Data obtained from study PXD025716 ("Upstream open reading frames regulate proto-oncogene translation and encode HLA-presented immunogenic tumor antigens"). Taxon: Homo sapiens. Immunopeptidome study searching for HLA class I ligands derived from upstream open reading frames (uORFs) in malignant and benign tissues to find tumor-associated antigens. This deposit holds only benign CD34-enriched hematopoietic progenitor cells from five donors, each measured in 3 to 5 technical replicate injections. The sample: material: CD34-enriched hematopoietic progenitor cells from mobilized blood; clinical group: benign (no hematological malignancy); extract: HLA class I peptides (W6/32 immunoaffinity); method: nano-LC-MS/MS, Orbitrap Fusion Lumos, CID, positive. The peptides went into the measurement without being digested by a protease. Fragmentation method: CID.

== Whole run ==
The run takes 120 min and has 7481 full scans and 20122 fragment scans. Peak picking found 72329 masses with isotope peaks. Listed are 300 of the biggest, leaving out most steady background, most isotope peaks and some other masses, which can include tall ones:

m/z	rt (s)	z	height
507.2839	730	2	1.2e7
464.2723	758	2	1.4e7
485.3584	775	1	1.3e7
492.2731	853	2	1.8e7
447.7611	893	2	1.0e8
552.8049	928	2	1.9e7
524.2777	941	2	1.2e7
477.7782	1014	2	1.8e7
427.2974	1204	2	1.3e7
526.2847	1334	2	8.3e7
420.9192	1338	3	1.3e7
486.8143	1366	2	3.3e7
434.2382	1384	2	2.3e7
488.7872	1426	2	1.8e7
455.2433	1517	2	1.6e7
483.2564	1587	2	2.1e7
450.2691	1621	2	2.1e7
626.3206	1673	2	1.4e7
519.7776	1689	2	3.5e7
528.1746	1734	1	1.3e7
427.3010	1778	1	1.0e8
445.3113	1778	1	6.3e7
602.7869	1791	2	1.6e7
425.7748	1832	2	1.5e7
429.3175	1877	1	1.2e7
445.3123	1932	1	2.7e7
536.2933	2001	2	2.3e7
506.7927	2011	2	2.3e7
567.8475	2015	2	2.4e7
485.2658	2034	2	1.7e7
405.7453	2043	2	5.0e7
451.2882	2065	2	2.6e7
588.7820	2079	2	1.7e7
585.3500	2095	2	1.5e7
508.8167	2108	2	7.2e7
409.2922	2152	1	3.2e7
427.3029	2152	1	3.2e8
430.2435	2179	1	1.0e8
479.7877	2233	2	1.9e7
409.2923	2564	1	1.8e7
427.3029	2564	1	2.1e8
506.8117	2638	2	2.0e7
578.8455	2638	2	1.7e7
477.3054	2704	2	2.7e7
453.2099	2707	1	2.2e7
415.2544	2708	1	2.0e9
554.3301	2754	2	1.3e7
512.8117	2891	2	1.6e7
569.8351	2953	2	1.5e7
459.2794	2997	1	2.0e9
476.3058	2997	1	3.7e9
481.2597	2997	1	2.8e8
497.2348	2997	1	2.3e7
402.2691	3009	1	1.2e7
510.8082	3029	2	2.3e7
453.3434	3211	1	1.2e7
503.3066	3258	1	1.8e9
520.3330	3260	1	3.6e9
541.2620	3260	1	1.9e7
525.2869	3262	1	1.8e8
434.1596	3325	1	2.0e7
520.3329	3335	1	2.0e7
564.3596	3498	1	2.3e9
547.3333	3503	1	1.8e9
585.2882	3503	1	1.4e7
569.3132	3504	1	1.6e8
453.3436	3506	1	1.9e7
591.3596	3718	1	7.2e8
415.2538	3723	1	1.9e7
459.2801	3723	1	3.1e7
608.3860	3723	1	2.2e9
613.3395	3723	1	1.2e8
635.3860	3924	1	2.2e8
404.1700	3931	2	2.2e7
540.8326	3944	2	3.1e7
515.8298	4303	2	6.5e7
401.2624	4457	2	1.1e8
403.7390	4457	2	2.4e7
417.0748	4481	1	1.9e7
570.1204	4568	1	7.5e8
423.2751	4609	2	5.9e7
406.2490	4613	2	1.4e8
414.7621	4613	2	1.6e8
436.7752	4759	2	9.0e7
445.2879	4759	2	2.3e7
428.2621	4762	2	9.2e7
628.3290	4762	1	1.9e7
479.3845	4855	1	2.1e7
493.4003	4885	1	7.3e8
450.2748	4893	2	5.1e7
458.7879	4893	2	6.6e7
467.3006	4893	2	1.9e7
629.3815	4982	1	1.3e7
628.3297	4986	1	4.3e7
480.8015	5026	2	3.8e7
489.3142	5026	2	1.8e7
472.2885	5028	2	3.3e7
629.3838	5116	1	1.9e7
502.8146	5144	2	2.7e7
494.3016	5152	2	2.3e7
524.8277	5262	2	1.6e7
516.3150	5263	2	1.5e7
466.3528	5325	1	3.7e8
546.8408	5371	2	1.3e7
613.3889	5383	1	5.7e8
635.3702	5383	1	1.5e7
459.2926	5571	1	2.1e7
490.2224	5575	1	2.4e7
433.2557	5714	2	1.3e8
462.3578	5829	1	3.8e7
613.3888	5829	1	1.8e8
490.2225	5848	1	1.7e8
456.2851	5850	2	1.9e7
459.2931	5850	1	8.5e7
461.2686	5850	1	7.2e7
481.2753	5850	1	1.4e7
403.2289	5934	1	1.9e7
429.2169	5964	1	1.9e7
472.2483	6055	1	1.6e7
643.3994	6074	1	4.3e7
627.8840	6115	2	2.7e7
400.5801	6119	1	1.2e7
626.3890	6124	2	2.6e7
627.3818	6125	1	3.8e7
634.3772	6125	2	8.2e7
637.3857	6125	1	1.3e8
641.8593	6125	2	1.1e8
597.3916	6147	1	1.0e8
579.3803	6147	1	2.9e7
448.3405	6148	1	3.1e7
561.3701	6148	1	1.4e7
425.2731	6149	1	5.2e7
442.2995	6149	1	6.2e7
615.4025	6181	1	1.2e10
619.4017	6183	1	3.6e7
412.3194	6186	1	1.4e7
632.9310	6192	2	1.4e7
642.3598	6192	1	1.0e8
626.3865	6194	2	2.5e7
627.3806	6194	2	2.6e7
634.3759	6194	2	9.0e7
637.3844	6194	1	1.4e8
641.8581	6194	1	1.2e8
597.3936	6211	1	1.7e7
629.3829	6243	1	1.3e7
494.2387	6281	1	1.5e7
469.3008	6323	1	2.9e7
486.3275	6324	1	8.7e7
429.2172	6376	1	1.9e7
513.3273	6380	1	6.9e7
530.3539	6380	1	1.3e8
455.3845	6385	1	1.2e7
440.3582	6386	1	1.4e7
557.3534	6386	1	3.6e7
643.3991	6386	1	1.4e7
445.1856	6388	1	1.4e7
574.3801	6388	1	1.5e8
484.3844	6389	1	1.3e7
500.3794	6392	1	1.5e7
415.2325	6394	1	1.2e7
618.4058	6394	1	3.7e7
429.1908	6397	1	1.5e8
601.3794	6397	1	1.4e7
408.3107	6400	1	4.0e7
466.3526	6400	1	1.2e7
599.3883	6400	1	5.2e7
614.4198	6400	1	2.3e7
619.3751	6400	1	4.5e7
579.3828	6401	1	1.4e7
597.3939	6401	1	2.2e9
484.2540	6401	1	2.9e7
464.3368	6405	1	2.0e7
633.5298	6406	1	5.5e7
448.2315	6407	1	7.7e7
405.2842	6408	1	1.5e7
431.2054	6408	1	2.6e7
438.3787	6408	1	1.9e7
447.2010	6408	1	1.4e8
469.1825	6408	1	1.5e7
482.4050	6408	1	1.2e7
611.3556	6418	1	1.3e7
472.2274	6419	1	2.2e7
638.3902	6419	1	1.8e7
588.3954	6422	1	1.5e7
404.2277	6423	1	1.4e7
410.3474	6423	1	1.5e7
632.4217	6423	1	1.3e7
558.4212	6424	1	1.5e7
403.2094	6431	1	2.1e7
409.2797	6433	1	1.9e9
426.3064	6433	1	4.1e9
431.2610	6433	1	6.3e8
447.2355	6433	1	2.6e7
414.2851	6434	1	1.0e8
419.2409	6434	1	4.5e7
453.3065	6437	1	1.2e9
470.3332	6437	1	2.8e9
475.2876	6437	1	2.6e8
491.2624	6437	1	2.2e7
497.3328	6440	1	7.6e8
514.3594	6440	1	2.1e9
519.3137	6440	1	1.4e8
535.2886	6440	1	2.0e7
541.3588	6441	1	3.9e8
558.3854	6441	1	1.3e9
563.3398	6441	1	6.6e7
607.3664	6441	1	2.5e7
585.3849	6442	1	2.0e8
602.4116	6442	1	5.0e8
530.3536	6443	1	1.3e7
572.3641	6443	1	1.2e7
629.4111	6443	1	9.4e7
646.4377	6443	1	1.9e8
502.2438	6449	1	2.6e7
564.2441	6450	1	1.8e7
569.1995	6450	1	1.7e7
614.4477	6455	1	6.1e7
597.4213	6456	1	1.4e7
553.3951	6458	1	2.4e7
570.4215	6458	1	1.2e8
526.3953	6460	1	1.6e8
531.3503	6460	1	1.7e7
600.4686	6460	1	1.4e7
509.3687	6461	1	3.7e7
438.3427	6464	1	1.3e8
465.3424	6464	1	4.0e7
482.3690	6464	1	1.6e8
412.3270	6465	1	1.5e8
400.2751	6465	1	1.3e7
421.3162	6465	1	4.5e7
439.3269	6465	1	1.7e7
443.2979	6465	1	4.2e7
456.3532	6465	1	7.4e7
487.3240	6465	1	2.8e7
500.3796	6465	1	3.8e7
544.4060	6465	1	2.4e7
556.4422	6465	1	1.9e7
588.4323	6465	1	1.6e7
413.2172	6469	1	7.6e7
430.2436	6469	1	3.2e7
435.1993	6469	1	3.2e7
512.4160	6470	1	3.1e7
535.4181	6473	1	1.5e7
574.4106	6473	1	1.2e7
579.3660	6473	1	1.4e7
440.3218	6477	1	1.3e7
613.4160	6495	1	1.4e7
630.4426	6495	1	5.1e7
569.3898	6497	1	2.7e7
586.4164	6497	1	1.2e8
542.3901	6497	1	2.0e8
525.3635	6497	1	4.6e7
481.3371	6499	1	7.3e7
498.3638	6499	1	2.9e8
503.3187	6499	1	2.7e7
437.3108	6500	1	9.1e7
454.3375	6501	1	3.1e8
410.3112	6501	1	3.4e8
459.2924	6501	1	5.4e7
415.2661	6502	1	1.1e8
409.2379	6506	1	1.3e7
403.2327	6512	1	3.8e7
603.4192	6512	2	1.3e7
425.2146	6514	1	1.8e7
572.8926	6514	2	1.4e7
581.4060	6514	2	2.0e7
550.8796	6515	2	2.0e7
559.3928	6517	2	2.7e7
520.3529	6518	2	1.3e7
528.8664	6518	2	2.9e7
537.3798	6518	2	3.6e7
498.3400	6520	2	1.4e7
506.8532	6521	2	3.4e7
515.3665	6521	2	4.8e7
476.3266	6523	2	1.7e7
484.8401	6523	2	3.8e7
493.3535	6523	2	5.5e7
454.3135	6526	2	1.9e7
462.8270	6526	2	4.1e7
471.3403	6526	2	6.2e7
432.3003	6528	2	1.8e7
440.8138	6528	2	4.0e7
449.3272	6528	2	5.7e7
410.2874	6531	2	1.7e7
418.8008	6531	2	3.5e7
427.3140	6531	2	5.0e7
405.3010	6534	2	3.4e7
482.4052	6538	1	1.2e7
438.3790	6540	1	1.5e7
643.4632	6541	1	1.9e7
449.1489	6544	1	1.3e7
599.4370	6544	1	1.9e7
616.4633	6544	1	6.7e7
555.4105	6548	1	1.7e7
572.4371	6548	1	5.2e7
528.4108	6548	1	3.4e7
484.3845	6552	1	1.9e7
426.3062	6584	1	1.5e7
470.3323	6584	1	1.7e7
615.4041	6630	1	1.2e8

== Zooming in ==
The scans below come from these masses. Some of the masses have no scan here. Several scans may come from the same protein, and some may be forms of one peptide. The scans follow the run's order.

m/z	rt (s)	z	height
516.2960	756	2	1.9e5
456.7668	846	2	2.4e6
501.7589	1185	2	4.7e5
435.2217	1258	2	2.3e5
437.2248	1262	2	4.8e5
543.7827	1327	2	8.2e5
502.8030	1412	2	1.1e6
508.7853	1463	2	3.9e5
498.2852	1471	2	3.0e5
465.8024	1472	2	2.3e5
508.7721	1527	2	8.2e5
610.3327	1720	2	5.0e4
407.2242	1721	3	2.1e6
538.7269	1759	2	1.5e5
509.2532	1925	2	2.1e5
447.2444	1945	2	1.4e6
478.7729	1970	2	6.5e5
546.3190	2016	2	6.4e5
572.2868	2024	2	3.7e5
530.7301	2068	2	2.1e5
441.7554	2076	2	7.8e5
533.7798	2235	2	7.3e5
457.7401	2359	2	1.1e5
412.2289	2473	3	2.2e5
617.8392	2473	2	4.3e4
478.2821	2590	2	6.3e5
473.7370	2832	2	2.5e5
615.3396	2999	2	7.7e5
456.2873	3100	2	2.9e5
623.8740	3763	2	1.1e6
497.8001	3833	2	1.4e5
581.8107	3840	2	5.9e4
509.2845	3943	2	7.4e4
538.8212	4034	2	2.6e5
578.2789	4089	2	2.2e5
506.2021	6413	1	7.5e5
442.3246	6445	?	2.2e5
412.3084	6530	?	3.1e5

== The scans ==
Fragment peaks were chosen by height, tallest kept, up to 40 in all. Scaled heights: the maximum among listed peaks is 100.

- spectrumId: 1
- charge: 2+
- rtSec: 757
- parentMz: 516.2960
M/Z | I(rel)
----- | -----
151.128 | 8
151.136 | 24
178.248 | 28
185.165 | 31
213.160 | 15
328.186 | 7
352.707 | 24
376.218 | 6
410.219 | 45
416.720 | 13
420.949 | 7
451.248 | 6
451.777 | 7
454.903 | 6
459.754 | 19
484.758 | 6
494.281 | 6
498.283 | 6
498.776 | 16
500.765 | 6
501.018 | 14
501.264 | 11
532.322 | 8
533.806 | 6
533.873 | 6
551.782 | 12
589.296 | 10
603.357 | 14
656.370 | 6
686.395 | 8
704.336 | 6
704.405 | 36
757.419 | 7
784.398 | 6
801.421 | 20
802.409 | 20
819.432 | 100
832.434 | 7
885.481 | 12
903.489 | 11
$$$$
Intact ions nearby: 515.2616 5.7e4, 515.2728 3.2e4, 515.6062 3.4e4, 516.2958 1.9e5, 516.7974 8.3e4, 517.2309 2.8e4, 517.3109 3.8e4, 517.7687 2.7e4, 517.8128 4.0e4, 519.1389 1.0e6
Peak labels: y3 +TQK at 376.218, y4 +R at 532.322, y5 +A at 603.357, y6 +T at 704.405, y6²⁺ at 352.707, y7 +D at 819.432, y7²⁺ at 410.219, y8²⁺ +V at 459.754, b2 +LV at 213.160, b3 +D at 328.186, b6 +TAR at 656.370, b7 +T at 757.419, b8 +Q at 885.481, y6-H2O at 686.395, y7-H2O at 801.421, y7-NH3 at 802.409, a2 at 185.165
Best candidate: LVDTARTQK (prob. 0.99)

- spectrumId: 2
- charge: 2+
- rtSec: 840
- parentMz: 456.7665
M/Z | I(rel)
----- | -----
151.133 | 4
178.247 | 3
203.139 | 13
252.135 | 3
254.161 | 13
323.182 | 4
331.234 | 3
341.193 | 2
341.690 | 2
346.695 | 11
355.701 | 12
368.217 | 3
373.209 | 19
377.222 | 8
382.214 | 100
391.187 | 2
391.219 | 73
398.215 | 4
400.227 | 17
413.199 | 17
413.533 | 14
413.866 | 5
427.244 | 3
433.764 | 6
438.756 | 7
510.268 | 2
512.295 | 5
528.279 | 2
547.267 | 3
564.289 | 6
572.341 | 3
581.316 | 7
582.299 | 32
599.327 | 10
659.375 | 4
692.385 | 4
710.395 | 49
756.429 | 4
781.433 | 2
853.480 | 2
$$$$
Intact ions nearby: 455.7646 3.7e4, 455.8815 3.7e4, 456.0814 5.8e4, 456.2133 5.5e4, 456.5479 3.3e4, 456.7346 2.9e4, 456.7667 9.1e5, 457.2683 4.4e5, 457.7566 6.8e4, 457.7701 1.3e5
Peak labels: y2 +AL at 203.139, y3 +K at 331.234, y6 +GPS at 572.341, y7 +S at 659.375, y8 +P at 756.429, b2 +RP at 254.161, b3 +S at 341.193, b4 +G at 398.215, b6 +PS at 582.299, b7 +K at 710.395, b7²⁺ at 355.701, b8 +A at 781.433, b8²⁺ at 391.219, b3-H2O at 323.182, b6-H2O at 564.289, b7-H2O at 692.385, b7-H2O²⁺ at 346.695, b8-H2O²⁺ at 382.214
Best candidate: RPSGPSKAL (prob. 0.99)

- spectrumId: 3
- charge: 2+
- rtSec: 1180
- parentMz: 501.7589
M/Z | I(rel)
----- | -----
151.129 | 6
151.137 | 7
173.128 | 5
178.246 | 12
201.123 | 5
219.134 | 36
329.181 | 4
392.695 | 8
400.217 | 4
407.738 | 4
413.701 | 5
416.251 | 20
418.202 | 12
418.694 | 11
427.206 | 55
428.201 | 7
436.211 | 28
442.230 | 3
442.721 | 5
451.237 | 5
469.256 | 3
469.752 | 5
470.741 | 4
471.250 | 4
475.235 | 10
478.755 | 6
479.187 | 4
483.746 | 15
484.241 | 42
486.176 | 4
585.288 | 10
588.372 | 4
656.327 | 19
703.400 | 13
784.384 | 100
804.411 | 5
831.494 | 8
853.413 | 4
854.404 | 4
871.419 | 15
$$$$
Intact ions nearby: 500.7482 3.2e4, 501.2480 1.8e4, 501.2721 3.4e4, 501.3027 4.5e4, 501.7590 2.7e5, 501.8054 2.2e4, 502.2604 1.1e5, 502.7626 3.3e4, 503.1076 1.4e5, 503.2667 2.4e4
Peak labels: y2 +SL at 219.134, y7 at 804.411, y8²⁺ +P at 451.237, b5 at 585.288, b6 +A at 656.327, b7 +Q at 784.384, b7²⁺ at 392.695, b8 +S at 871.419, b8²⁺ at 436.211, y2-H2O at 201.123, y3-H2O at 329.181, y4-H2O at 400.217, y8-H2O²⁺ at 442.230, y8-NH3²⁺ at 442.721, b8-H2O at 853.413, b8-H2O²⁺ at 427.206, int PKEE at 484.241
Best candidate: TPKEEAQSL (prob. 0.99)

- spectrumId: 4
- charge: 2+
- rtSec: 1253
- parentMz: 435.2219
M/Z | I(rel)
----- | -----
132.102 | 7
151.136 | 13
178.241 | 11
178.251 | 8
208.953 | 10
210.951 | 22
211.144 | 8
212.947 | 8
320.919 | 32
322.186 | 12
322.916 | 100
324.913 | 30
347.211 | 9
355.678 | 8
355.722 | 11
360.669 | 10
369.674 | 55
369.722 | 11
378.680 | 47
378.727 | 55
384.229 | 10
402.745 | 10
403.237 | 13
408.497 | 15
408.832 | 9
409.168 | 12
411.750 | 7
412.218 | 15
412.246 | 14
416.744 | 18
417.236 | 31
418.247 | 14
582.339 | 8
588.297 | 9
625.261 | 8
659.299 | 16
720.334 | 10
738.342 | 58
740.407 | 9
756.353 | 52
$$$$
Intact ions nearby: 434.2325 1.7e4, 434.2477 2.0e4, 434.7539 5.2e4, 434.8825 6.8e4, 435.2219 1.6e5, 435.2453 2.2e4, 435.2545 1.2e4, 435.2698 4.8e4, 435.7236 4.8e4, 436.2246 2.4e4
Peak labels: y1 +L at 132.102, y6 at 659.299, y7 +P at 756.353, y7²⁺ at 378.680, b2 +IP at 211.144, b7 at 738.342, b7²⁺ at 369.674, b7-H2O at 720.334, b7-H2O²⁺ at 360.669, int PSHSSE at 625.261
Best candidate: IPSHSSEL (prob. 0.90)

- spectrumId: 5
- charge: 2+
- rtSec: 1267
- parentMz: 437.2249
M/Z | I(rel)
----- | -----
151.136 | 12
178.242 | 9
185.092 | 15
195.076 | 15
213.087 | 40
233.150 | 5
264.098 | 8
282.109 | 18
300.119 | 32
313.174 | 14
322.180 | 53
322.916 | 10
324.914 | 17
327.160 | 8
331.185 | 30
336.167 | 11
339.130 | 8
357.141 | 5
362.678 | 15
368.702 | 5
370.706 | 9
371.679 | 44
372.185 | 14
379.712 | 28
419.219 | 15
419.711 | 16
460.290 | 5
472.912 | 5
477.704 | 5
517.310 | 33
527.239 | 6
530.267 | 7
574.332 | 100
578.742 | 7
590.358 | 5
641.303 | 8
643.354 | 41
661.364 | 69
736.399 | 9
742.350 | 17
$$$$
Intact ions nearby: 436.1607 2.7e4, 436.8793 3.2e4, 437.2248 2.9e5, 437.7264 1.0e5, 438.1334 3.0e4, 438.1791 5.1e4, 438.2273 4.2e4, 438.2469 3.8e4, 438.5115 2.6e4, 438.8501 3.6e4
Peak labels: y2 +TL at 233.150, y4 +RA at 460.290, y5 +G at 517.310, y6 +G at 574.332, y7 +S at 661.364, y7²⁺ at 331.185, y8²⁺ +P at 379.712, b2 +DP at 213.087, b3 +S at 300.119, b4 +G at 357.141, b7 +GRA at 641.303, b8 +T at 742.350, b8²⁺ at 371.679, y7-H2O at 643.354, y7-H2O²⁺ at 322.180, y8-H2O²⁺ at 370.706, b2-H2O at 195.076, b3-H2O at 282.109, b4-H2O at 339.130, a2 at 185.092
Best candidate: DPSGGRATL (prob. 0.99)

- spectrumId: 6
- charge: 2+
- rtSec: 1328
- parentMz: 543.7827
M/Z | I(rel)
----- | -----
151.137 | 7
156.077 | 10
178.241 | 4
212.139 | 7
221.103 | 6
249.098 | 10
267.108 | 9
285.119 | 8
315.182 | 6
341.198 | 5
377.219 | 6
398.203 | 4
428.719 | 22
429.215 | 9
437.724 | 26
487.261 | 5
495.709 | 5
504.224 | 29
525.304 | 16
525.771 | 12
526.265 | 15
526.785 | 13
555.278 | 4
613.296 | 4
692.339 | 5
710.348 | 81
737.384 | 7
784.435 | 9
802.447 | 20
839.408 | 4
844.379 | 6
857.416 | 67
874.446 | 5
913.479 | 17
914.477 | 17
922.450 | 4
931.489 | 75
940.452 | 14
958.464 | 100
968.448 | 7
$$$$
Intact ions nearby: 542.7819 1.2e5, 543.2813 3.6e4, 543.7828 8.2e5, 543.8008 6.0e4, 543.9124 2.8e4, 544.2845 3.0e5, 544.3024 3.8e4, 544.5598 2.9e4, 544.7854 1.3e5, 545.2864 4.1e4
Peak labels: y1 +H at 156.077, y2 +E at 285.119, y3 +I at 398.203, y5 +NT at 613.296, y6 +P at 710.348, y7 +F at 857.416, y7²⁺ at 429.215, y8 +T at 958.464, b3 +KTF at 377.219, b7 at 802.447, b8 +E at 931.489, y2-H2O at 267.108, y6-H2O at 692.339, y7-H2O at 839.408, y8-H2O at 940.452, b2-H2O at 212.139, b7-H2O at 784.435, b8-H2O at 913.479, int PNTIE at 555.278, b8-H2O+i at 914.477
Best candidate: KTFPNTIEH (prob. 0.99)

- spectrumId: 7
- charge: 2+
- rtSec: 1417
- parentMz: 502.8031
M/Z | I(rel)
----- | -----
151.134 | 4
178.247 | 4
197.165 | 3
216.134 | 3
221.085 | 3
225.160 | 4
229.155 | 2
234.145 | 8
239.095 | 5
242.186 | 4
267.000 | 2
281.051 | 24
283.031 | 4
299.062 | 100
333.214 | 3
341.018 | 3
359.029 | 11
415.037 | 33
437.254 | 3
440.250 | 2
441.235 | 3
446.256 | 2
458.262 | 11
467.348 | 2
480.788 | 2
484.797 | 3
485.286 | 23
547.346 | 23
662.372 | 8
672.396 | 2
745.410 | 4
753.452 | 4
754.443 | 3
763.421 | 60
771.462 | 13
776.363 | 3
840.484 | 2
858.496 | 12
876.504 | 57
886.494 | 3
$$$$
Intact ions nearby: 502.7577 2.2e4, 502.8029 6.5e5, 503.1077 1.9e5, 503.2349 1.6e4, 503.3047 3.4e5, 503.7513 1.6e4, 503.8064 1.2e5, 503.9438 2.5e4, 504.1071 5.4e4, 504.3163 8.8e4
Peak labels: y2 +SK at 234.145, y3 +V at 333.214, y5 +TL at 547.346, y6 +D at 662.372, y7 +T at 763.421, y8 +L at 876.504, b2 +KL at 242.186, b4 +TD at 458.262, b6 +TL at 672.396, b7 +V at 771.462, b8 +S at 858.496, y2-H2O at 216.134, y7-H2O at 745.410, b2-NH3 at 225.160, b4-H2O at 440.250, b4-NH3 at 441.235, b7-H2O at 753.452, b8-H2O at 840.484
Best candidate: KLTDTLVSK (prob. 0.99)

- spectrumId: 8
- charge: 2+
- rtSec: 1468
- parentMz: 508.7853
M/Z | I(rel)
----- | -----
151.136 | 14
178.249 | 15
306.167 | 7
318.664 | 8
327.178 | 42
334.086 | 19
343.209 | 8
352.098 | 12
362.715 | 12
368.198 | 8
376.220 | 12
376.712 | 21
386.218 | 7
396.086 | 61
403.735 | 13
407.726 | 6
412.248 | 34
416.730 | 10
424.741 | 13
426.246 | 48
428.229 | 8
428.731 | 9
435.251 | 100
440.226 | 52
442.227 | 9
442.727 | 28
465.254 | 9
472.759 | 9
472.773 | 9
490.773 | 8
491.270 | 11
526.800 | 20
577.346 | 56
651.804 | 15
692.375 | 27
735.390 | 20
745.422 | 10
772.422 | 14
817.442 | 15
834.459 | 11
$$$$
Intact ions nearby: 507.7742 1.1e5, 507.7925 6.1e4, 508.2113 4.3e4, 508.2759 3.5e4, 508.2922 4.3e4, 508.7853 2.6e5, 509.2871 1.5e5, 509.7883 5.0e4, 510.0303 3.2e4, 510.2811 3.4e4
Peak labels: y5 at 577.346, y6 +D at 692.375, y7²⁺ +R at 424.741, b4 at 440.226, b6²⁺ +GR at 327.178, b7²⁺ +V at 376.712, b8²⁺ +V at 426.246, b6-NH3²⁺ at 318.664, b7-NH3 at 735.390, b7-NH3²⁺ at 368.198, b8-NH3 at 834.459, int DGRV at 428.229
Best candidate: APRDGRVVF (prob. 0.99)

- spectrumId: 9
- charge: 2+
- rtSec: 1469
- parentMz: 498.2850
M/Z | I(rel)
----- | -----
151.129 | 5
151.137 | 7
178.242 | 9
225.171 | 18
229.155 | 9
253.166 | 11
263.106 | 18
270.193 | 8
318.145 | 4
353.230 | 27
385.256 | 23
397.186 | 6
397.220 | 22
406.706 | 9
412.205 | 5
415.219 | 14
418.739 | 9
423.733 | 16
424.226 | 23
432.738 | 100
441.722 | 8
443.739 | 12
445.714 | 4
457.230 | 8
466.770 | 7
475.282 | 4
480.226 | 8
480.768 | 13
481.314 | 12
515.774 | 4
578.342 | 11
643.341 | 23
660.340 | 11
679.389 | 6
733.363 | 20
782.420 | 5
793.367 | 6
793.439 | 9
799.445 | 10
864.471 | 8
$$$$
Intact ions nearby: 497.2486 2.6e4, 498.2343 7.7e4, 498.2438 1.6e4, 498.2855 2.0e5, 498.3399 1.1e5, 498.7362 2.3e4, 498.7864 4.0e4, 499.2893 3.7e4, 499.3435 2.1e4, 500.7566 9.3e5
Peak labels: y6 at 643.341, y7 +R at 799.445, b3 +PVR at 353.230, b5 +PQ at 578.342, b6 +T at 679.389, b7 +N at 793.439, b7²⁺ at 397.220, b8 +A at 864.471, b8²⁺ at 432.738, y7-NH3 at 782.420, b8-H2O²⁺ at 423.733, b8-NH3²⁺ at 424.226
Best candidate: PVRPQTNAL (prob. 0.99)

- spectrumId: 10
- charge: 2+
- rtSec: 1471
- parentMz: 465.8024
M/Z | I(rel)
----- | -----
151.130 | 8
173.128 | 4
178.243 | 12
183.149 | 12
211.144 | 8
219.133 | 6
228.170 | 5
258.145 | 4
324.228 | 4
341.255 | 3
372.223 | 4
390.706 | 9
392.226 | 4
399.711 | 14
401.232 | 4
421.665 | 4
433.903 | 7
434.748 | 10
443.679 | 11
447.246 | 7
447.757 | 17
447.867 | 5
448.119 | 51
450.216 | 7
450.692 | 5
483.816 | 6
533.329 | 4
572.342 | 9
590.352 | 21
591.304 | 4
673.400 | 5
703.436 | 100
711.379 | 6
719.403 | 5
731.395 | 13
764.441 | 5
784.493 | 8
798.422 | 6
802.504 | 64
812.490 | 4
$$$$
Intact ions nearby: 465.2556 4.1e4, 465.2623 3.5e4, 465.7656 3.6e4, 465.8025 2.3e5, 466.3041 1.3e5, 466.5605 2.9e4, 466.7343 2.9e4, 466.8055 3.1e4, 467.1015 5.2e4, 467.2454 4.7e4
Peak labels: y5 at 533.329, y6 +G at 590.352, y7 +L at 703.436, y8 +V at 802.504, b2 +KV at 228.170, b3 +L at 341.255, b8 at 784.493, y6-H2O at 572.342, b2-NH3 at 211.144, b3-NH3 at 324.228, int LGS at 258.145
Best candidate: KVLGSVSLK (prob. 0.98)

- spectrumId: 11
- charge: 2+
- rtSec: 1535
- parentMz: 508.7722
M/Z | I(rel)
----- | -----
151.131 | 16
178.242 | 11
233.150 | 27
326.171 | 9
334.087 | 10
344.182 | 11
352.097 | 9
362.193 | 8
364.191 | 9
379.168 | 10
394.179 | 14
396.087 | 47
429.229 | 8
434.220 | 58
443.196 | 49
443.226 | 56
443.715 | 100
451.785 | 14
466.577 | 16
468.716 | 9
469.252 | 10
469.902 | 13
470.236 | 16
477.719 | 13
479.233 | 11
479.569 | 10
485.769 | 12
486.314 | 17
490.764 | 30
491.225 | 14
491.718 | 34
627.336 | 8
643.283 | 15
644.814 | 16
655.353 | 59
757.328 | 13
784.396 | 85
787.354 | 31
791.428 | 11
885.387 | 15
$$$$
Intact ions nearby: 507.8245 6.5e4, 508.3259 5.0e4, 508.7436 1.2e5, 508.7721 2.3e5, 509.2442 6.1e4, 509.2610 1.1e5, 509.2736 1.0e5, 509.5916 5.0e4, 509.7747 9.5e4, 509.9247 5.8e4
Peak labels: y2 +TL at 233.150, y3 +E at 362.193, y7 at 791.428, b5 at 469.252, b7 +SV at 655.353, b8 +E at 784.396, b9²⁺ +T at 443.226, y3-H2O at 344.182, b9-H2O²⁺ at 434.220
Best candidate: GPASRSVETL (prob. 0.80); alternatively SRQPSVETL (prob. 0.15)
Another sequence also explains some of the peaks.

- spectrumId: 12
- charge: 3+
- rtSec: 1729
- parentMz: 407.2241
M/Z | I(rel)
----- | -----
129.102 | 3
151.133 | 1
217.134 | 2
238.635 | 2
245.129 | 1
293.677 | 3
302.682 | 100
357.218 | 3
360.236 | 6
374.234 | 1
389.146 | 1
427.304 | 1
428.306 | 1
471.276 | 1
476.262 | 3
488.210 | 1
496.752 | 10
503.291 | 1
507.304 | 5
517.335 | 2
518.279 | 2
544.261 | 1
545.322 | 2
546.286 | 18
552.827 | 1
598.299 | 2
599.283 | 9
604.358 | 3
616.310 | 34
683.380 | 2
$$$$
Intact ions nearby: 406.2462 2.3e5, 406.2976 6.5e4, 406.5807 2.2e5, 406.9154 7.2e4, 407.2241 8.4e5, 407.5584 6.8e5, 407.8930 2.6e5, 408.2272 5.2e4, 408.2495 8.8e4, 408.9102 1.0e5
Peak labels: y3 +GRK at 360.236, y4 +F at 507.304, y5 +P at 604.358, y5²⁺ at 302.682, y8²⁺ +WSD at 496.752, y9²⁺ +V at 546.286, b5 at 616.310, y1-H2O at 129.102, b5-H2O at 598.299, b5-NH3 at 599.283, int PF-CO at 217.134, int PF at 245.129, int WSD at 389.146
Best candidate: KVWSDPFGRK (prob. 0.99)

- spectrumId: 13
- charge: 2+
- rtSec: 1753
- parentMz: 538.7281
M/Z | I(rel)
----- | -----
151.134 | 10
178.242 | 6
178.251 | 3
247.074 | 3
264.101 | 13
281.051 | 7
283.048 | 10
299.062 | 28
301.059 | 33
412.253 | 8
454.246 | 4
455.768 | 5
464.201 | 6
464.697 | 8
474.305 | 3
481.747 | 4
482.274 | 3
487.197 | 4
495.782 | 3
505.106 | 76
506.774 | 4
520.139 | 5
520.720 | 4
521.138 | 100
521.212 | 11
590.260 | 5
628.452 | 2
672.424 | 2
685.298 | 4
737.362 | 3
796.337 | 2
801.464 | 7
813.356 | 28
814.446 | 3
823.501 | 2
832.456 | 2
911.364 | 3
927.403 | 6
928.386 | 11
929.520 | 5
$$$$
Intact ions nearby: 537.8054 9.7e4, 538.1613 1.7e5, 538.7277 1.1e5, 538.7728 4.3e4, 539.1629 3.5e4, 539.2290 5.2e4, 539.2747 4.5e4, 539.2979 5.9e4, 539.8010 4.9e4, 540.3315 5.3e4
Peak labels: y2 +NM at 264.101, y5 +PTQ at 590.260, b4 at 487.197, b6 +PT at 685.298, b7 +Q at 813.356, b8 +N at 927.403, y2-NH3 at 247.074, b7-NH3 at 796.337
Best candidate: QPM[Oxidation]NPTQNM (prob. 0.90)

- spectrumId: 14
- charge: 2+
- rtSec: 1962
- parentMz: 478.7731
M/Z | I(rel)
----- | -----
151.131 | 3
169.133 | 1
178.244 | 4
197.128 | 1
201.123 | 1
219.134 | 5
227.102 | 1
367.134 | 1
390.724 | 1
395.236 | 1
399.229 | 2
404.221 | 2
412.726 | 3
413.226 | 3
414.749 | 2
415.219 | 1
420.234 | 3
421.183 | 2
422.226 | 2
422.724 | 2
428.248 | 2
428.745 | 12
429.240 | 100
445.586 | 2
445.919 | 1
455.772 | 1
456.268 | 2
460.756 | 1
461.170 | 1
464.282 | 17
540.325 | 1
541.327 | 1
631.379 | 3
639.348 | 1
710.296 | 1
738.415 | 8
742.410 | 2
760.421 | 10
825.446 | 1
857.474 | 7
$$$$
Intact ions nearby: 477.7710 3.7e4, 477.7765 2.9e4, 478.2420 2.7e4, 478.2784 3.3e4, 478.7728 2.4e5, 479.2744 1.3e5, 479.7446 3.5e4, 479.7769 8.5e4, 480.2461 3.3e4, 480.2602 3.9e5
Peak labels: y2 +SL at 219.134, y6 at 631.379, y7 +E at 760.421, y8 +P at 857.474, y8²⁺ at 429.240, b2 +VP at 197.128, b7 at 738.415, b8 +S at 825.446, b8²⁺ at 413.226, y2-H2O at 201.123, y7-H2O at 742.410, y8-H2O²⁺ at 420.234, b8-H2O²⁺ at 404.221, a2 at 169.133, int PE at 227.102, int PENKGI at 639.348
Best candidate: VPENKGISL (prob. 0.99)

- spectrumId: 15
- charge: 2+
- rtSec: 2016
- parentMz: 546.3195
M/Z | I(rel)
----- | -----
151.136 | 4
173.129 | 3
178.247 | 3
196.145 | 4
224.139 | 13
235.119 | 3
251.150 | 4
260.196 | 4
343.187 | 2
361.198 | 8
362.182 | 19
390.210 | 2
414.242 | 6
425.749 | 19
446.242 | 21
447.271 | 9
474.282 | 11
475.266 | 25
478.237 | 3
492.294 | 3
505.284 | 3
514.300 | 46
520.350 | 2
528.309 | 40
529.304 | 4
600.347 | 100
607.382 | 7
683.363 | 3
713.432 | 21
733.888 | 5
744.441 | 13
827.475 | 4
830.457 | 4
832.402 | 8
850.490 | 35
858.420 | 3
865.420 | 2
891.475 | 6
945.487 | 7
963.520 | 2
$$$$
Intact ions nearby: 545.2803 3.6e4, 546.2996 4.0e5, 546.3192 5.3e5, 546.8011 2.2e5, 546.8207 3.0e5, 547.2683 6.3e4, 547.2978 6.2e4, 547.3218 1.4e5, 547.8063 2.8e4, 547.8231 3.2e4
Peak labels: y3 +SQR at 390.210, y5 +PL at 600.347, y6 +L at 713.432, y7 +H at 850.490, y7²⁺ at 425.749, b4 at 492.294, b2-H2O at 224.139, b3-H2O at 361.198, b3-NH3 at 362.182, b4-H2O at 474.282, b4-NH3 at 475.266, int LH at 251.150
Best candidate: QLHLPLSQR (prob. 0.99)
Likely also present: SLM[Oxidation]HSFILK (2+), giving y2 at 260.196, y4 at 520.350, y5 at 607.382, y6 at 744.441, b7 at 832.402, y7 at 891.475, b8 at 945.487

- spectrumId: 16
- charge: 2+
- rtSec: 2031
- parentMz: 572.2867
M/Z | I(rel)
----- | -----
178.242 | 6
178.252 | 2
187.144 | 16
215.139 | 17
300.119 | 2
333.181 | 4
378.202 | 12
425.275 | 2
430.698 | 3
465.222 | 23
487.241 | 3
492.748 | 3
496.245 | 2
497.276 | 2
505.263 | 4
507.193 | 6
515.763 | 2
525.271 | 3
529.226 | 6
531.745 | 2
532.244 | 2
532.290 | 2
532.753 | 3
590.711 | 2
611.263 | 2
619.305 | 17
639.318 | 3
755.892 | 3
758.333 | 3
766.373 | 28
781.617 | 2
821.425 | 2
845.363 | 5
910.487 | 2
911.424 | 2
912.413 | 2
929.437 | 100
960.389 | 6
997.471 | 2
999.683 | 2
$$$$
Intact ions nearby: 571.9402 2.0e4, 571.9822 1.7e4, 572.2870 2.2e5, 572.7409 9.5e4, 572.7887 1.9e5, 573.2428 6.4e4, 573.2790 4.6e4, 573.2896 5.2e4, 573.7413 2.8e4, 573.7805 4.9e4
Peak labels: y4 at 505.263, y5 +N at 619.305, y6 +F at 766.373, y7 +Y at 929.437, y7²⁺ at 465.222, b2 +TL at 215.139, b3 +Y at 378.202, b4 +F at 525.271, b5 +N at 639.318, b8 +TQE at 997.471, y7-H2O at 911.424, y7-NH3 at 912.413, a2 at 187.144, a4 at 497.276
Best candidate: TLYFNTQEK (prob. 0.99)

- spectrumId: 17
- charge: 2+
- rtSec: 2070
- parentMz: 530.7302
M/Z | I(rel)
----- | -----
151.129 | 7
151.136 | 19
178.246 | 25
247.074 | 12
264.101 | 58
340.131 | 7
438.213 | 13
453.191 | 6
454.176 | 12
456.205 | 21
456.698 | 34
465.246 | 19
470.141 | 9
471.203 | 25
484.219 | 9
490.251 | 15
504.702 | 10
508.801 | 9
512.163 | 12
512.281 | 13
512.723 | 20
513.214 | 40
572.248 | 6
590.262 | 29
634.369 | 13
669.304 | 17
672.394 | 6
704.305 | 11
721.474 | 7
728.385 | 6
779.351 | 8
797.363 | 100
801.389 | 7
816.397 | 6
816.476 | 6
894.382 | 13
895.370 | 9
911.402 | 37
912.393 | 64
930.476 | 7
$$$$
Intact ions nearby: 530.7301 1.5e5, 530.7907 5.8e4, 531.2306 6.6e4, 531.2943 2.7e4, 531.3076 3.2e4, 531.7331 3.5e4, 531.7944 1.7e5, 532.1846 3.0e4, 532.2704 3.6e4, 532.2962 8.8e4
Compared with scan 13, the neutral mass is about 16.00 Da lighter. Shared peaks include that scan's y2 and y5. Moved by the same mass: scan 13's b4 to 471.203, b6 to 669.304, b7 to 797.363, b8 to 911.402.
Peak labels: y2 +NM at 264.101, y5 +PTQ at 590.262, y6 +N at 704.305, b4 at 471.203, b6 +PT at 669.304, b7 +Q at 797.363, b8 +N at 911.402, y2-NH3 at 247.074, y5-H2O at 572.248, b3-NH3 at 340.131, b4-H2O at 453.191, b4-NH3 at 454.176, b7-H2O at 779.351, b8-NH3 at 894.382
Best candidate: QPMNPTQNM (prob. 0.99)

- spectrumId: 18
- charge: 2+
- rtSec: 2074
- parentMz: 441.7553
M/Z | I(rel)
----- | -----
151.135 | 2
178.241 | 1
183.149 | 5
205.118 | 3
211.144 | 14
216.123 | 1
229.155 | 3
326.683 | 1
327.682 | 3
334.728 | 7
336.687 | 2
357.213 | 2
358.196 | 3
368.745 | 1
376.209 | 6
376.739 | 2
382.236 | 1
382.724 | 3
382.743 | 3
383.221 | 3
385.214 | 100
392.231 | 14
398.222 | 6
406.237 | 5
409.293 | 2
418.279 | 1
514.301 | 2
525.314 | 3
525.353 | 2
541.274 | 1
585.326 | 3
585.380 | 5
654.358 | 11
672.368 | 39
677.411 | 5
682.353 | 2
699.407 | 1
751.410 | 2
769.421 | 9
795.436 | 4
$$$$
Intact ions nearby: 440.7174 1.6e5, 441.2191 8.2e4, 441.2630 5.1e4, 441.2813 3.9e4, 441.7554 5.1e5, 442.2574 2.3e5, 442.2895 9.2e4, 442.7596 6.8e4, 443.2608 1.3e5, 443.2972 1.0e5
Peak labels: y3 +PEL at 358.196, y4 +R at 514.301, y6 +SA at 672.368, y6²⁺ at 336.687, y7 +P at 769.421, y7²⁺ at 385.214, b2 +LP at 211.144, b5 +SAR at 525.314, b7 +PE at 751.410, b7²⁺ at 376.209, y6-H2O at 654.358, y6-H2O²⁺ at 327.682, a2 at 183.149
Best candidate: LPSARPEL (prob. 0.99)

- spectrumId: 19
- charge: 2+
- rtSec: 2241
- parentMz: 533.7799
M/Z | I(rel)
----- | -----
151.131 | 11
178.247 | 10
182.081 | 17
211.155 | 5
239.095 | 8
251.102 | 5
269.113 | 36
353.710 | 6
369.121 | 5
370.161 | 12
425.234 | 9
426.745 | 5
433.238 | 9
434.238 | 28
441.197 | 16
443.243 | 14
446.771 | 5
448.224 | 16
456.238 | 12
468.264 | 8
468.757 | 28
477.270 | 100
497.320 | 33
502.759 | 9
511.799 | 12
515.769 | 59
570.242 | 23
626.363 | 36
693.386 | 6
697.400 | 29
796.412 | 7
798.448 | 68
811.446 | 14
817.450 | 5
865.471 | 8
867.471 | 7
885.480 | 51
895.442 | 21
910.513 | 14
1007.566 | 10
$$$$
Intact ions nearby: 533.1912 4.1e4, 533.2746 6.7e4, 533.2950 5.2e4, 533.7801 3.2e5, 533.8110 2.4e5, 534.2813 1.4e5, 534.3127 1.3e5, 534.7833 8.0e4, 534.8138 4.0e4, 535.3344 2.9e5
Peak labels: y1 +Y at 182.081, y2 +S at 269.113, y3 +T at 370.161, y4 +A at 441.197, y5 +E at 570.242, y7 +LL at 796.412, b4 at 497.320, b5 +E at 626.363, b6 +A at 697.400, b7 +T at 798.448, b8 +S at 885.480, b8²⁺ at 443.243, y2-H2O at 251.102, b8-H2O at 867.471, b8-H2O²⁺ at 434.238
Best candidate: NRLLEATSY (prob. 0.99)

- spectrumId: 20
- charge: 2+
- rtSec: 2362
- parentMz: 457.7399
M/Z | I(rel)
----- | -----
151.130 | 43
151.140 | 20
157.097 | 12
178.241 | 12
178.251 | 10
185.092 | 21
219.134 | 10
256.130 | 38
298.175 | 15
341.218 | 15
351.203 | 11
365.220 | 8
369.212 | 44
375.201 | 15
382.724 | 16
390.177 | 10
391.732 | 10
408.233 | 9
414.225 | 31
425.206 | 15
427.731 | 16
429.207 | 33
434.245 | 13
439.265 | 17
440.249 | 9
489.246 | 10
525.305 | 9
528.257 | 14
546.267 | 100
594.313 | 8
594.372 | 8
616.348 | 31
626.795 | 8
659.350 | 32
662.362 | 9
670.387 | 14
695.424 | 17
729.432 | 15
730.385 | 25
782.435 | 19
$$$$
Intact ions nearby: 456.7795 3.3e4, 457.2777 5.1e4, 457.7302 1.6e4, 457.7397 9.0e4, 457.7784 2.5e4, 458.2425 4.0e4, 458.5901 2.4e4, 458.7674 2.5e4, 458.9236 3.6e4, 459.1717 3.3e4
Peak labels: y3 +HSF at 390.177, y4 +V at 489.246, y5 +G at 546.267, y6 +L at 659.350, y7 +A at 730.385, y8²⁺ +P at 414.225, b2 +SP at 185.092, b3 +A at 256.130, b4 +L at 369.212, b6 +GV at 525.305, b7 +H at 662.362, b8²⁺ +S at 375.201, y5-H2O at 528.257, b4-H2O at 351.203, a2 at 157.097, a4 at 341.218
Best candidate: SPALGVHSF (prob. 0.99)

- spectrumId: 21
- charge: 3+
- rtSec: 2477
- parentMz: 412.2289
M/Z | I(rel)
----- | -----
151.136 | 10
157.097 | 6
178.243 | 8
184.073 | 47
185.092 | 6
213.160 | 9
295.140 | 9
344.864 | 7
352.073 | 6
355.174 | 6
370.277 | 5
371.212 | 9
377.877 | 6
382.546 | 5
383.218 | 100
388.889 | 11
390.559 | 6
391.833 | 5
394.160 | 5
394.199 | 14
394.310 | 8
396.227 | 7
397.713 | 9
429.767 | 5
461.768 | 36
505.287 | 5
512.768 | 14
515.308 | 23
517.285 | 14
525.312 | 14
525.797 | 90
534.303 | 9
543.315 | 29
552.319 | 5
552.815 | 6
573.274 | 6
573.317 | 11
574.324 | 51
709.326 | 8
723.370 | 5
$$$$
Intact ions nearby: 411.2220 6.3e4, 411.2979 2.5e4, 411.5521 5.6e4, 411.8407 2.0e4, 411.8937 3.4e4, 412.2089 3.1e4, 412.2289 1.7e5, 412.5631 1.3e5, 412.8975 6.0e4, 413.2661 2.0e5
Peak labels: y7²⁺ at 461.768, y8²⁺ +Q at 525.797, y9²⁺ +P at 574.324, y9³⁺ at 383.218, b2 +SP at 185.092, b9²⁺ at 543.315, y8-NH3²⁺ at 517.285, b3-H2O at 295.140, a2 at 157.097
Best candidate: SPQYRLRIAM (prob. 0.90)

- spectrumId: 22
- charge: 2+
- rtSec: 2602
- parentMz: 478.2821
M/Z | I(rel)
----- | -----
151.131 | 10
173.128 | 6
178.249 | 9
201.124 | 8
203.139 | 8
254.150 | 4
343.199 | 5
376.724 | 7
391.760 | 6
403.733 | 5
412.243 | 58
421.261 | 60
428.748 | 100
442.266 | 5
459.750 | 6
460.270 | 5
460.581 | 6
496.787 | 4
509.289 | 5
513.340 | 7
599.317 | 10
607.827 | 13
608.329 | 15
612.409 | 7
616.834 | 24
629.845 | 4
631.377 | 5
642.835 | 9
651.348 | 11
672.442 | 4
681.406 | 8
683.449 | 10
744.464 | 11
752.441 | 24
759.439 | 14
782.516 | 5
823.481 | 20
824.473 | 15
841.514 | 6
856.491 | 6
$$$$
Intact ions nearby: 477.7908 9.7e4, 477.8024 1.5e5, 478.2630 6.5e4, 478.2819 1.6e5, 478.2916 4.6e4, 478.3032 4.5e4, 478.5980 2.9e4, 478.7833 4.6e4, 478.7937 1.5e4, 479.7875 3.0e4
Peak labels: y6 at 672.442, b8 at 824.473, b8-H2O²⁺ at 403.733
Best candidate: GPEIRTGLI (prob. 0.70); alternatively GPEIRTGIL (prob. 0.10); alternatively PADLARSIL (prob. 0.10)
Likely also present: ATVAVPLVGK (2+), giving b4 at 343.199, b5 at 442.266, y5 at 513.340, y6 at 612.409, y7 at 683.449, y8 at 782.516

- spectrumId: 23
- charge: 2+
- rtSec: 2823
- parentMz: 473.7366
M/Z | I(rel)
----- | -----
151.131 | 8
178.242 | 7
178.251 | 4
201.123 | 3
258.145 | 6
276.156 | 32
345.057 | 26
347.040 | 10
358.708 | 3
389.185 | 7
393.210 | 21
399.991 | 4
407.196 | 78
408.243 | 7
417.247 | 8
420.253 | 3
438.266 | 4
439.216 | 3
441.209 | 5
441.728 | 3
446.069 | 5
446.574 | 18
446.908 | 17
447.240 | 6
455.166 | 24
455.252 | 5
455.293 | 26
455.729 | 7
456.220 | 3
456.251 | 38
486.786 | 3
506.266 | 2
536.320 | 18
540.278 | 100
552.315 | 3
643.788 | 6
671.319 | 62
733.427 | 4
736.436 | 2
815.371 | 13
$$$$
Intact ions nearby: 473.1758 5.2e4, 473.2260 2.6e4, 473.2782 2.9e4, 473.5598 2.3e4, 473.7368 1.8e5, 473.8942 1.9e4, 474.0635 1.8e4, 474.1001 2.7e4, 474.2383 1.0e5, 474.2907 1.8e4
Peak labels: y3 +GSL at 276.156, y4 +M at 407.196, y5 +V at 506.266, b4 at 441.209, b5 +V at 540.278, b6 +M at 671.319, b8 +GS at 815.371, y2-H2O at 201.123, y3-H2O at 258.145, y4-H2O at 389.185
Best candidate: SPQQVMGSL (prob. 0.99)

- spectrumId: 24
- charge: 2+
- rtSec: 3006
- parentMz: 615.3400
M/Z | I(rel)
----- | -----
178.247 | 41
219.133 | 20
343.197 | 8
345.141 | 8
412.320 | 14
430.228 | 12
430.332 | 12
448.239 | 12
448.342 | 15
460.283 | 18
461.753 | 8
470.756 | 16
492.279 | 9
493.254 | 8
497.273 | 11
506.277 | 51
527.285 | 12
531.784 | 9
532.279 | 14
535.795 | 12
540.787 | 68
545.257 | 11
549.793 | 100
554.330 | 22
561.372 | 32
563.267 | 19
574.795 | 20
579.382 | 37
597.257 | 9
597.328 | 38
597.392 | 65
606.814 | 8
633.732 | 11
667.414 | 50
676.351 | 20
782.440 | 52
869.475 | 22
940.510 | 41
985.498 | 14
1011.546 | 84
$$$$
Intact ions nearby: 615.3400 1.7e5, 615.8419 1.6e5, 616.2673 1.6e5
Peak labels: y2 +SL at 219.133, y5 +SAA at 448.239, y6 +D at 563.267, y7 +L at 676.351, b5 at 554.330, b6 +L at 667.414, b7 +D at 782.440, b8 +S at 869.475, b9 +A at 940.510, b9²⁺ at 470.756, b10 +A at 1011.546, b10²⁺ at 506.277, b11²⁺ +S at 549.793, y4-H2O at 343.197, y5-H2O at 430.228, y6-H2O at 545.257, b9-H2O²⁺ at 461.753, b10-H2O²⁺ at 497.273, b11-H2O²⁺ at 540.787, int DSAA at 345.141
Best candidate: SPKQILDSAASL (prob. 0.99)

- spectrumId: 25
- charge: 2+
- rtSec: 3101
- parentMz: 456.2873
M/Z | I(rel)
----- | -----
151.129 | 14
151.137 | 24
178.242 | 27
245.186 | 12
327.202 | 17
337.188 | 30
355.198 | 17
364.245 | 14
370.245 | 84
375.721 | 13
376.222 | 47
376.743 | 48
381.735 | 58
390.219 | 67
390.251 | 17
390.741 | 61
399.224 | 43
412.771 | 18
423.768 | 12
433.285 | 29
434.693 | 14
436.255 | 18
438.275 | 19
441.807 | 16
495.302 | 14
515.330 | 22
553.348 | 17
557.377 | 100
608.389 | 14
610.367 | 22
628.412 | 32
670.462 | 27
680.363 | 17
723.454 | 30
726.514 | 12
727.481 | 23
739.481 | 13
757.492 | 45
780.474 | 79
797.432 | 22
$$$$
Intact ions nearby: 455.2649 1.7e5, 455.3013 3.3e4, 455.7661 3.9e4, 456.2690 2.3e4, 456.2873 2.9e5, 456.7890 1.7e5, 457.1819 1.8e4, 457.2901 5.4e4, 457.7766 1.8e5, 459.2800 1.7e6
Peak labels: y2 +LL at 245.186, y5 +VRG at 557.377, y6 +L at 670.462, y7 +S at 757.492, b4 at 355.198, b6 +VR at 610.367, b8 +GL at 780.474, b8²⁺ at 390.741, y7-H2O at 739.481, y7-H2O²⁺ at 370.245, b4-H2O at 337.188, b5-H2O at 436.255, b8-H2O²⁺ at 381.735, a4 at 327.202, int PSLVR at 553.348
Best candidate: GPSLVRGLL (prob. 0.98)

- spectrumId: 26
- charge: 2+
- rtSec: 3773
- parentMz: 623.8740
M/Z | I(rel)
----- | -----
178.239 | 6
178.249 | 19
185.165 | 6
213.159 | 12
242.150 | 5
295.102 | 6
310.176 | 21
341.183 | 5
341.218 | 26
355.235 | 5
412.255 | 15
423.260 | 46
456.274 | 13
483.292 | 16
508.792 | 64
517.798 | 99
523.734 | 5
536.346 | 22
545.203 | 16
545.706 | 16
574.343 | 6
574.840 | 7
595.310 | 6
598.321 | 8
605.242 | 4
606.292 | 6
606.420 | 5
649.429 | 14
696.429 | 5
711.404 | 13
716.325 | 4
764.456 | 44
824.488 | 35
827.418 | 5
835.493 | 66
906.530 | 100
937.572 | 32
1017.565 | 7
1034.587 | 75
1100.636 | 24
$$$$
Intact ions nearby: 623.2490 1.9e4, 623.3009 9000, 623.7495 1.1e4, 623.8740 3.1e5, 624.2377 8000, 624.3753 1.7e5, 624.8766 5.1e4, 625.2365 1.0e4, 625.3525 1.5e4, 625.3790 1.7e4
Peak labels: y2 +YK at 310.176, y3 +L at 423.260, y4 +L at 536.346, y5 +I at 649.429, y6 +D at 764.456, y7 +A at 835.493, y8 +A at 906.530, y9 +Q at 1034.587, y9²⁺ at 517.798, y10²⁺ +L at 574.343, b2 +VL at 213.159, b3 +Q at 341.218, b4 +A at 412.255, b5 +A at 483.292, b6 +D at 598.321, b7 +I at 711.404, b8 +L at 824.488, b9 +L at 937.572, b10 +Y at 1100.636, y9-NH3 at 1017.565, y9-H2O²⁺ at 508.792, a2 at 185.165, int LQ at 242.150, y10²⁺+i at 574.840
Best candidate: VLQAADILLYK (prob. 0.99)

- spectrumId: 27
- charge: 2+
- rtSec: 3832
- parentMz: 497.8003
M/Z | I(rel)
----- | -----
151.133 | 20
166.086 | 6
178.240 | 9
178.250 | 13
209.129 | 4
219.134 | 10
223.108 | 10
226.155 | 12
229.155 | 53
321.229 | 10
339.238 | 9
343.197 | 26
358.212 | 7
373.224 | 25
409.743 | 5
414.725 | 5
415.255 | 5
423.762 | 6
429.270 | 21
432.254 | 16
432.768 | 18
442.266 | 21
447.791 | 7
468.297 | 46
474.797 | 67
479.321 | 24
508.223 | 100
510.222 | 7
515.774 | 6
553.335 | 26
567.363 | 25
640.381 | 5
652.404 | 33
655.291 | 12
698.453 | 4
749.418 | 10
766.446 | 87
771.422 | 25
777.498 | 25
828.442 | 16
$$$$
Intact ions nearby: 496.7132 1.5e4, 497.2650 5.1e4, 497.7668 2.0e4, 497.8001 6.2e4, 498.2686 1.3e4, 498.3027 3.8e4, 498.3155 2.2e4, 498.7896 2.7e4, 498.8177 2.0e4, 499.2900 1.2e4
Peak labels: y2 +PI at 229.155, y3 +N at 343.197, y4 +V at 442.266, b6 at 553.335, b7 +V at 652.404, b8 +N at 766.446, b8-NH3 at 749.418
Best candidate: IPSVGVVNPI (prob. 0.80); alternatively SLALPAVNPL (prob. 0.05); alternatively something unlisted (prob. 0.15)
Another sequence also explains some of the peaks.
Likely also present: KPLFPGMGF (2+), giving y1 at 166.086, y2 at 223.108, b2 at 226.155, b3 at 339.238, y5 at 508.223, b6 at 640.381, y6 at 655.291, b7 at 771.422, b8 at 828.442

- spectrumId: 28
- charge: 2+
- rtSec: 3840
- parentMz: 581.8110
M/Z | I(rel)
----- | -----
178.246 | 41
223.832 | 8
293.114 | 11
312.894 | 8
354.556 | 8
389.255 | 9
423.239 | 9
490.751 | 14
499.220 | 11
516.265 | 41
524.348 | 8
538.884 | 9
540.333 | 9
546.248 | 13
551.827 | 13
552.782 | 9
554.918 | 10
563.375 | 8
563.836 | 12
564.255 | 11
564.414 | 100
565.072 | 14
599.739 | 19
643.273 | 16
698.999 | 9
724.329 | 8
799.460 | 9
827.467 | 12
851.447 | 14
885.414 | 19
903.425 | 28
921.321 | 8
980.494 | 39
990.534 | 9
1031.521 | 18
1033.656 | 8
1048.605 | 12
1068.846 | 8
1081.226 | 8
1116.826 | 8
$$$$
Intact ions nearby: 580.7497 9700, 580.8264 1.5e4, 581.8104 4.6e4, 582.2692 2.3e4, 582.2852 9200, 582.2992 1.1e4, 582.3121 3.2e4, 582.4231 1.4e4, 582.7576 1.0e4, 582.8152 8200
Peak labels: y7 at 827.467, y8 +Y at 990.534, b4 at 499.220, b6 +GS at 643.273, b8 +LF at 903.425, b9 +K at 1031.521, b9²⁺ at 516.265, y3-H2O at 389.255, b8-H2O at 885.414
Best candidate: ATYYGSLFKL (prob. 0.99)

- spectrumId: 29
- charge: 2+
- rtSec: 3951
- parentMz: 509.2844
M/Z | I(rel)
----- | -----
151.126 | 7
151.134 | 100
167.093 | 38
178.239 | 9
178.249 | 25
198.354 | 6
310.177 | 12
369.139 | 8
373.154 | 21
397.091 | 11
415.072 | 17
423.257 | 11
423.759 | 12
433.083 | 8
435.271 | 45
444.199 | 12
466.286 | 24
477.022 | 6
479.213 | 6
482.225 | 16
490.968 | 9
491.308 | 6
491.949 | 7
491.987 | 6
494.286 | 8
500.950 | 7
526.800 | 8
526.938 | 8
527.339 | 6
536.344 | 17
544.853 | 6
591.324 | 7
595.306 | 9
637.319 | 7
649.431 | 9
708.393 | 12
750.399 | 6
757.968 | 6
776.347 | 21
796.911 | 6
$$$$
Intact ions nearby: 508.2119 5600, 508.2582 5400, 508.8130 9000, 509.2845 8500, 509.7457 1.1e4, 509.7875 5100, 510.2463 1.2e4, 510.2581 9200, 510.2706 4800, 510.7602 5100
Relative to scan 26, this peptide measures about 229.18 Da lighter. Shared peaks include scan 26's y2, y3, y4 and y5. Moved by the same mass: scan 26's b6 to 369.139 (b4 here), b7 to 482.225 (b5 here), b8 to 595.306 (b6 here), b9 to 708.393 (b7 here).
Peak labels: y2 +YK at 310.177, y3 +L at 423.257, y4 +L at 536.344, y5 +I at 649.431, b4 at 369.139, b5 +I at 482.225, b6 +L at 595.306, b7 +L at 708.393
Best candidate: [Gln->pyro-Glu]-QAADILLYK (prob. 0.99)

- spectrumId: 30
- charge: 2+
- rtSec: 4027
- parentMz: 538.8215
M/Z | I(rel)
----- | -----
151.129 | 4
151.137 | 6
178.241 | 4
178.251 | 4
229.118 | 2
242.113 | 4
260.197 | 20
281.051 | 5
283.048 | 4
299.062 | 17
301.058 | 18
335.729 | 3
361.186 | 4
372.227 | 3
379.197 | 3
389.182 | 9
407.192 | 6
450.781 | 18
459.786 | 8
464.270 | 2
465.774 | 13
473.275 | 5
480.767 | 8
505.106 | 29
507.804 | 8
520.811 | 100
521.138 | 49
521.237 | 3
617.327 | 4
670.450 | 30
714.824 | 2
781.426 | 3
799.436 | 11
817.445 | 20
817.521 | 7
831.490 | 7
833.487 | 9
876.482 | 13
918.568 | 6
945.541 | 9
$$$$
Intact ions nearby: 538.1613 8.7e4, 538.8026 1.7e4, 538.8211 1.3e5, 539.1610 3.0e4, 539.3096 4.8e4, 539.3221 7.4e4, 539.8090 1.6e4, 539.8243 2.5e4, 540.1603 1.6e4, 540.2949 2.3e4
Peak labels: y2 +KL at 260.197, y6 at 670.450, y6²⁺ at 335.729, y7 +F at 817.521, y8 +T at 918.568, y8²⁺ at 459.786, b4 at 407.192, b6 +PL at 617.327, b8 +SL at 817.445, b9 +K at 945.541, b9²⁺ at 473.275, y8-H2O²⁺ at 450.781, b3-H2O at 242.113, b4-H2O at 389.182, b8-H2O at 799.436, b9-H2O²⁺ at 464.270, a4 at 379.197
Best candidate: GTTFPLSLKL (prob. 0.99)

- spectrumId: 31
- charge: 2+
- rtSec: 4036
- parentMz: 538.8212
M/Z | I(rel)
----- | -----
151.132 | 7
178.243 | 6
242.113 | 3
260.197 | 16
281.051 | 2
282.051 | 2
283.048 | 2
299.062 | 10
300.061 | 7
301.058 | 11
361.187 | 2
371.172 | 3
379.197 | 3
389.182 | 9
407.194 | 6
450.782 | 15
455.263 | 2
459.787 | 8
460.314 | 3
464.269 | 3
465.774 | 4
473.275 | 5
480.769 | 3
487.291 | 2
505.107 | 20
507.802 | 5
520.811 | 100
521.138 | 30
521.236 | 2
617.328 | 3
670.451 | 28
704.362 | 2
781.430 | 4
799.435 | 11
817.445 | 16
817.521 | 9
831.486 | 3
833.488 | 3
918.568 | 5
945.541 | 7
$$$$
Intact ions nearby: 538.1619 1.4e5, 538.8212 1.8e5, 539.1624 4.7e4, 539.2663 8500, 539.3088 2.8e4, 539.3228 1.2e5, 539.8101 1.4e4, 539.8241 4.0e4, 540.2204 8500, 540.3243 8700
The same precursor as scan 30 and at about the same time. The peaks in common include that scan's b8, b9, b9²⁺, y2, y6, y7, y8 and y8²⁺.
Peak labels: y2 +KL at 260.197, y4 +SL at 460.314, y6 +PL at 670.451, y7 +F at 817.521, y8 +T at 918.568, y8²⁺ at 459.787, b4 at 407.194, b6 +PL at 617.328, b7 +S at 704.362, b8 +L at 817.445, b9 +K at 945.541, b9²⁺ at 473.275, y8-H2O²⁺ at 450.782, b3-H2O at 242.113, b4-H2O at 389.182, b8-H2O at 799.435, b9-H2O²⁺ at 464.269, a4 at 379.197
Best candidate: GTTFPLSLKL (prob. 0.99)

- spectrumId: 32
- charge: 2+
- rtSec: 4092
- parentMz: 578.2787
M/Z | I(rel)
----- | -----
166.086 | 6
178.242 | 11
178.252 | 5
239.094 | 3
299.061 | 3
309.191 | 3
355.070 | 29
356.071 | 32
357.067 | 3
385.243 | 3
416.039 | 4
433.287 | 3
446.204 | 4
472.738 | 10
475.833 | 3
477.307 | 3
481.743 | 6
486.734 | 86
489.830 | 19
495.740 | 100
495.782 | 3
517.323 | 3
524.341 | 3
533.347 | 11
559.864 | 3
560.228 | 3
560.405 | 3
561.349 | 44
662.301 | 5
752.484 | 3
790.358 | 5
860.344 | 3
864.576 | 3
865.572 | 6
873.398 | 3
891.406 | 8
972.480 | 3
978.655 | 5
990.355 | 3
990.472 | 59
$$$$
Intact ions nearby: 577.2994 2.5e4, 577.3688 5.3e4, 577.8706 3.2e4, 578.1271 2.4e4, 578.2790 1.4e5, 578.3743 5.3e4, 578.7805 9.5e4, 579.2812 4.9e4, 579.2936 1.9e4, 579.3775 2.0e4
Peak labels: y1 +F at 166.086, b6 at 662.301, b7 +Q at 790.358, b8 +T at 891.406, b9 +V at 990.472, b8-H2O at 873.398, b9-H2O at 972.480
Best candidate: APFQSMQTVF (prob. 0.80); alternatively APFQAM[Oxidation]QTVF (prob. 0.10)
Another sequence also explains some of the peaks.

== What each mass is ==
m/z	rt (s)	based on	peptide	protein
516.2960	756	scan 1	LVDTARTQK	EIF3D
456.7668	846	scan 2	RPSGPSKAL	ARCN1
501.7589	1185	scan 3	TPKEEAQSL	MKI67
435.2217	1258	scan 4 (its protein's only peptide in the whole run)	IPSHSSEL	RPAIN (rests on one peptide)
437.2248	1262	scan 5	DPSGGRATL	WASH2P (or a close relative)
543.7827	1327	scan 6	KTFPNTIEH	ZBTB40
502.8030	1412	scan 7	KLTDTLVSK	KTN1
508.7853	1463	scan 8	APRDGRVVF	SIPA1
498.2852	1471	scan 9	PVRPQTNAL	CLINT1
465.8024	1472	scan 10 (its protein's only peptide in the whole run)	KVLGSVSLK	PEX3 (rests on one peptide)
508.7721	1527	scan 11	GPASRSVETL (uncertain)	PKM, if the peptide is right
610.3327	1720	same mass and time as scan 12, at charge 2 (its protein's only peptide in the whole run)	KVWSDPFGRK	SMIM20 (rests on one peptide)
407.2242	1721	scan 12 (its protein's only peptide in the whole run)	KVWSDPFGRK	SMIM20 (rests on one peptide)
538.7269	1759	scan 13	QPM[Oxidation]NPTQNM	CAPRIN1
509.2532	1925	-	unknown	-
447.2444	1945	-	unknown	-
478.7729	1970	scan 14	VPENKGISL	MKI67
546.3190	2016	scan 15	QLHLPLSQR	DDX60L
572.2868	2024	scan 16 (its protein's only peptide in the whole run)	TLYFNTQEK	PIGB (rests on one peptide)
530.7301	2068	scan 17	QPMNPTQNM	CAPRIN1
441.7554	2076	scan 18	LPSARPEL	BIRC6
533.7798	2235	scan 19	NRLLEATSY	KDM1A
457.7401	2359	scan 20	SPALGVHSF	ANAPC1
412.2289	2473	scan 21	SPQYRLRIAM	ATXN2L
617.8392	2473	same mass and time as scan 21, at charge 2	SPQYRLRIAM	ATXN2L
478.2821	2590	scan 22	GPEIRTGLI (uncertain)	PKM (or a close relative), if the peptide is right
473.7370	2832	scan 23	SPQQVMGSL	CIAO3 (or a close relative)
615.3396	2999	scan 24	SPKQILDSAASL	MKI67
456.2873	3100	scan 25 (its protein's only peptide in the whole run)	GPSLVRGLL	TMEM201 (rests on one peptide)
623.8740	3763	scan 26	VLQAADILLYK	WARS2
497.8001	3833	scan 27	IPSVGVVNPI (uncertain)	PUF60, if the peptide is right
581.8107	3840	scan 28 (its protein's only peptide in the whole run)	ATYYGSLFKL	RIOX2 (rests on one peptide)
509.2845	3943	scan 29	[Gln->pyro-Glu]-QAADILLYK	WARS2
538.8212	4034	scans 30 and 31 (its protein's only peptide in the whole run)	GTTFPLSLKL	PASK (rests on one peptide)
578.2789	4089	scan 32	APFQSMQTVF (uncertain)	CAPRIN1, if the peptide is right
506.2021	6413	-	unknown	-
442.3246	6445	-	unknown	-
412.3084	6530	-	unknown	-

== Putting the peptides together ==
- Scans 3, 14 and 24: 3 peptides of Proliferation marker protein Ki-67 (MKI67, P46013). These scans cover residues 1091-1099, 1679-1690 and 3083-3091 of its 3256 residues.
- Scans 26 and 29: 2 peptides of Tryptophan--tRNA ligase, mitochondrial (WARS2, Q9UGM6). These scans cover residues 162-172 of its 360 residues.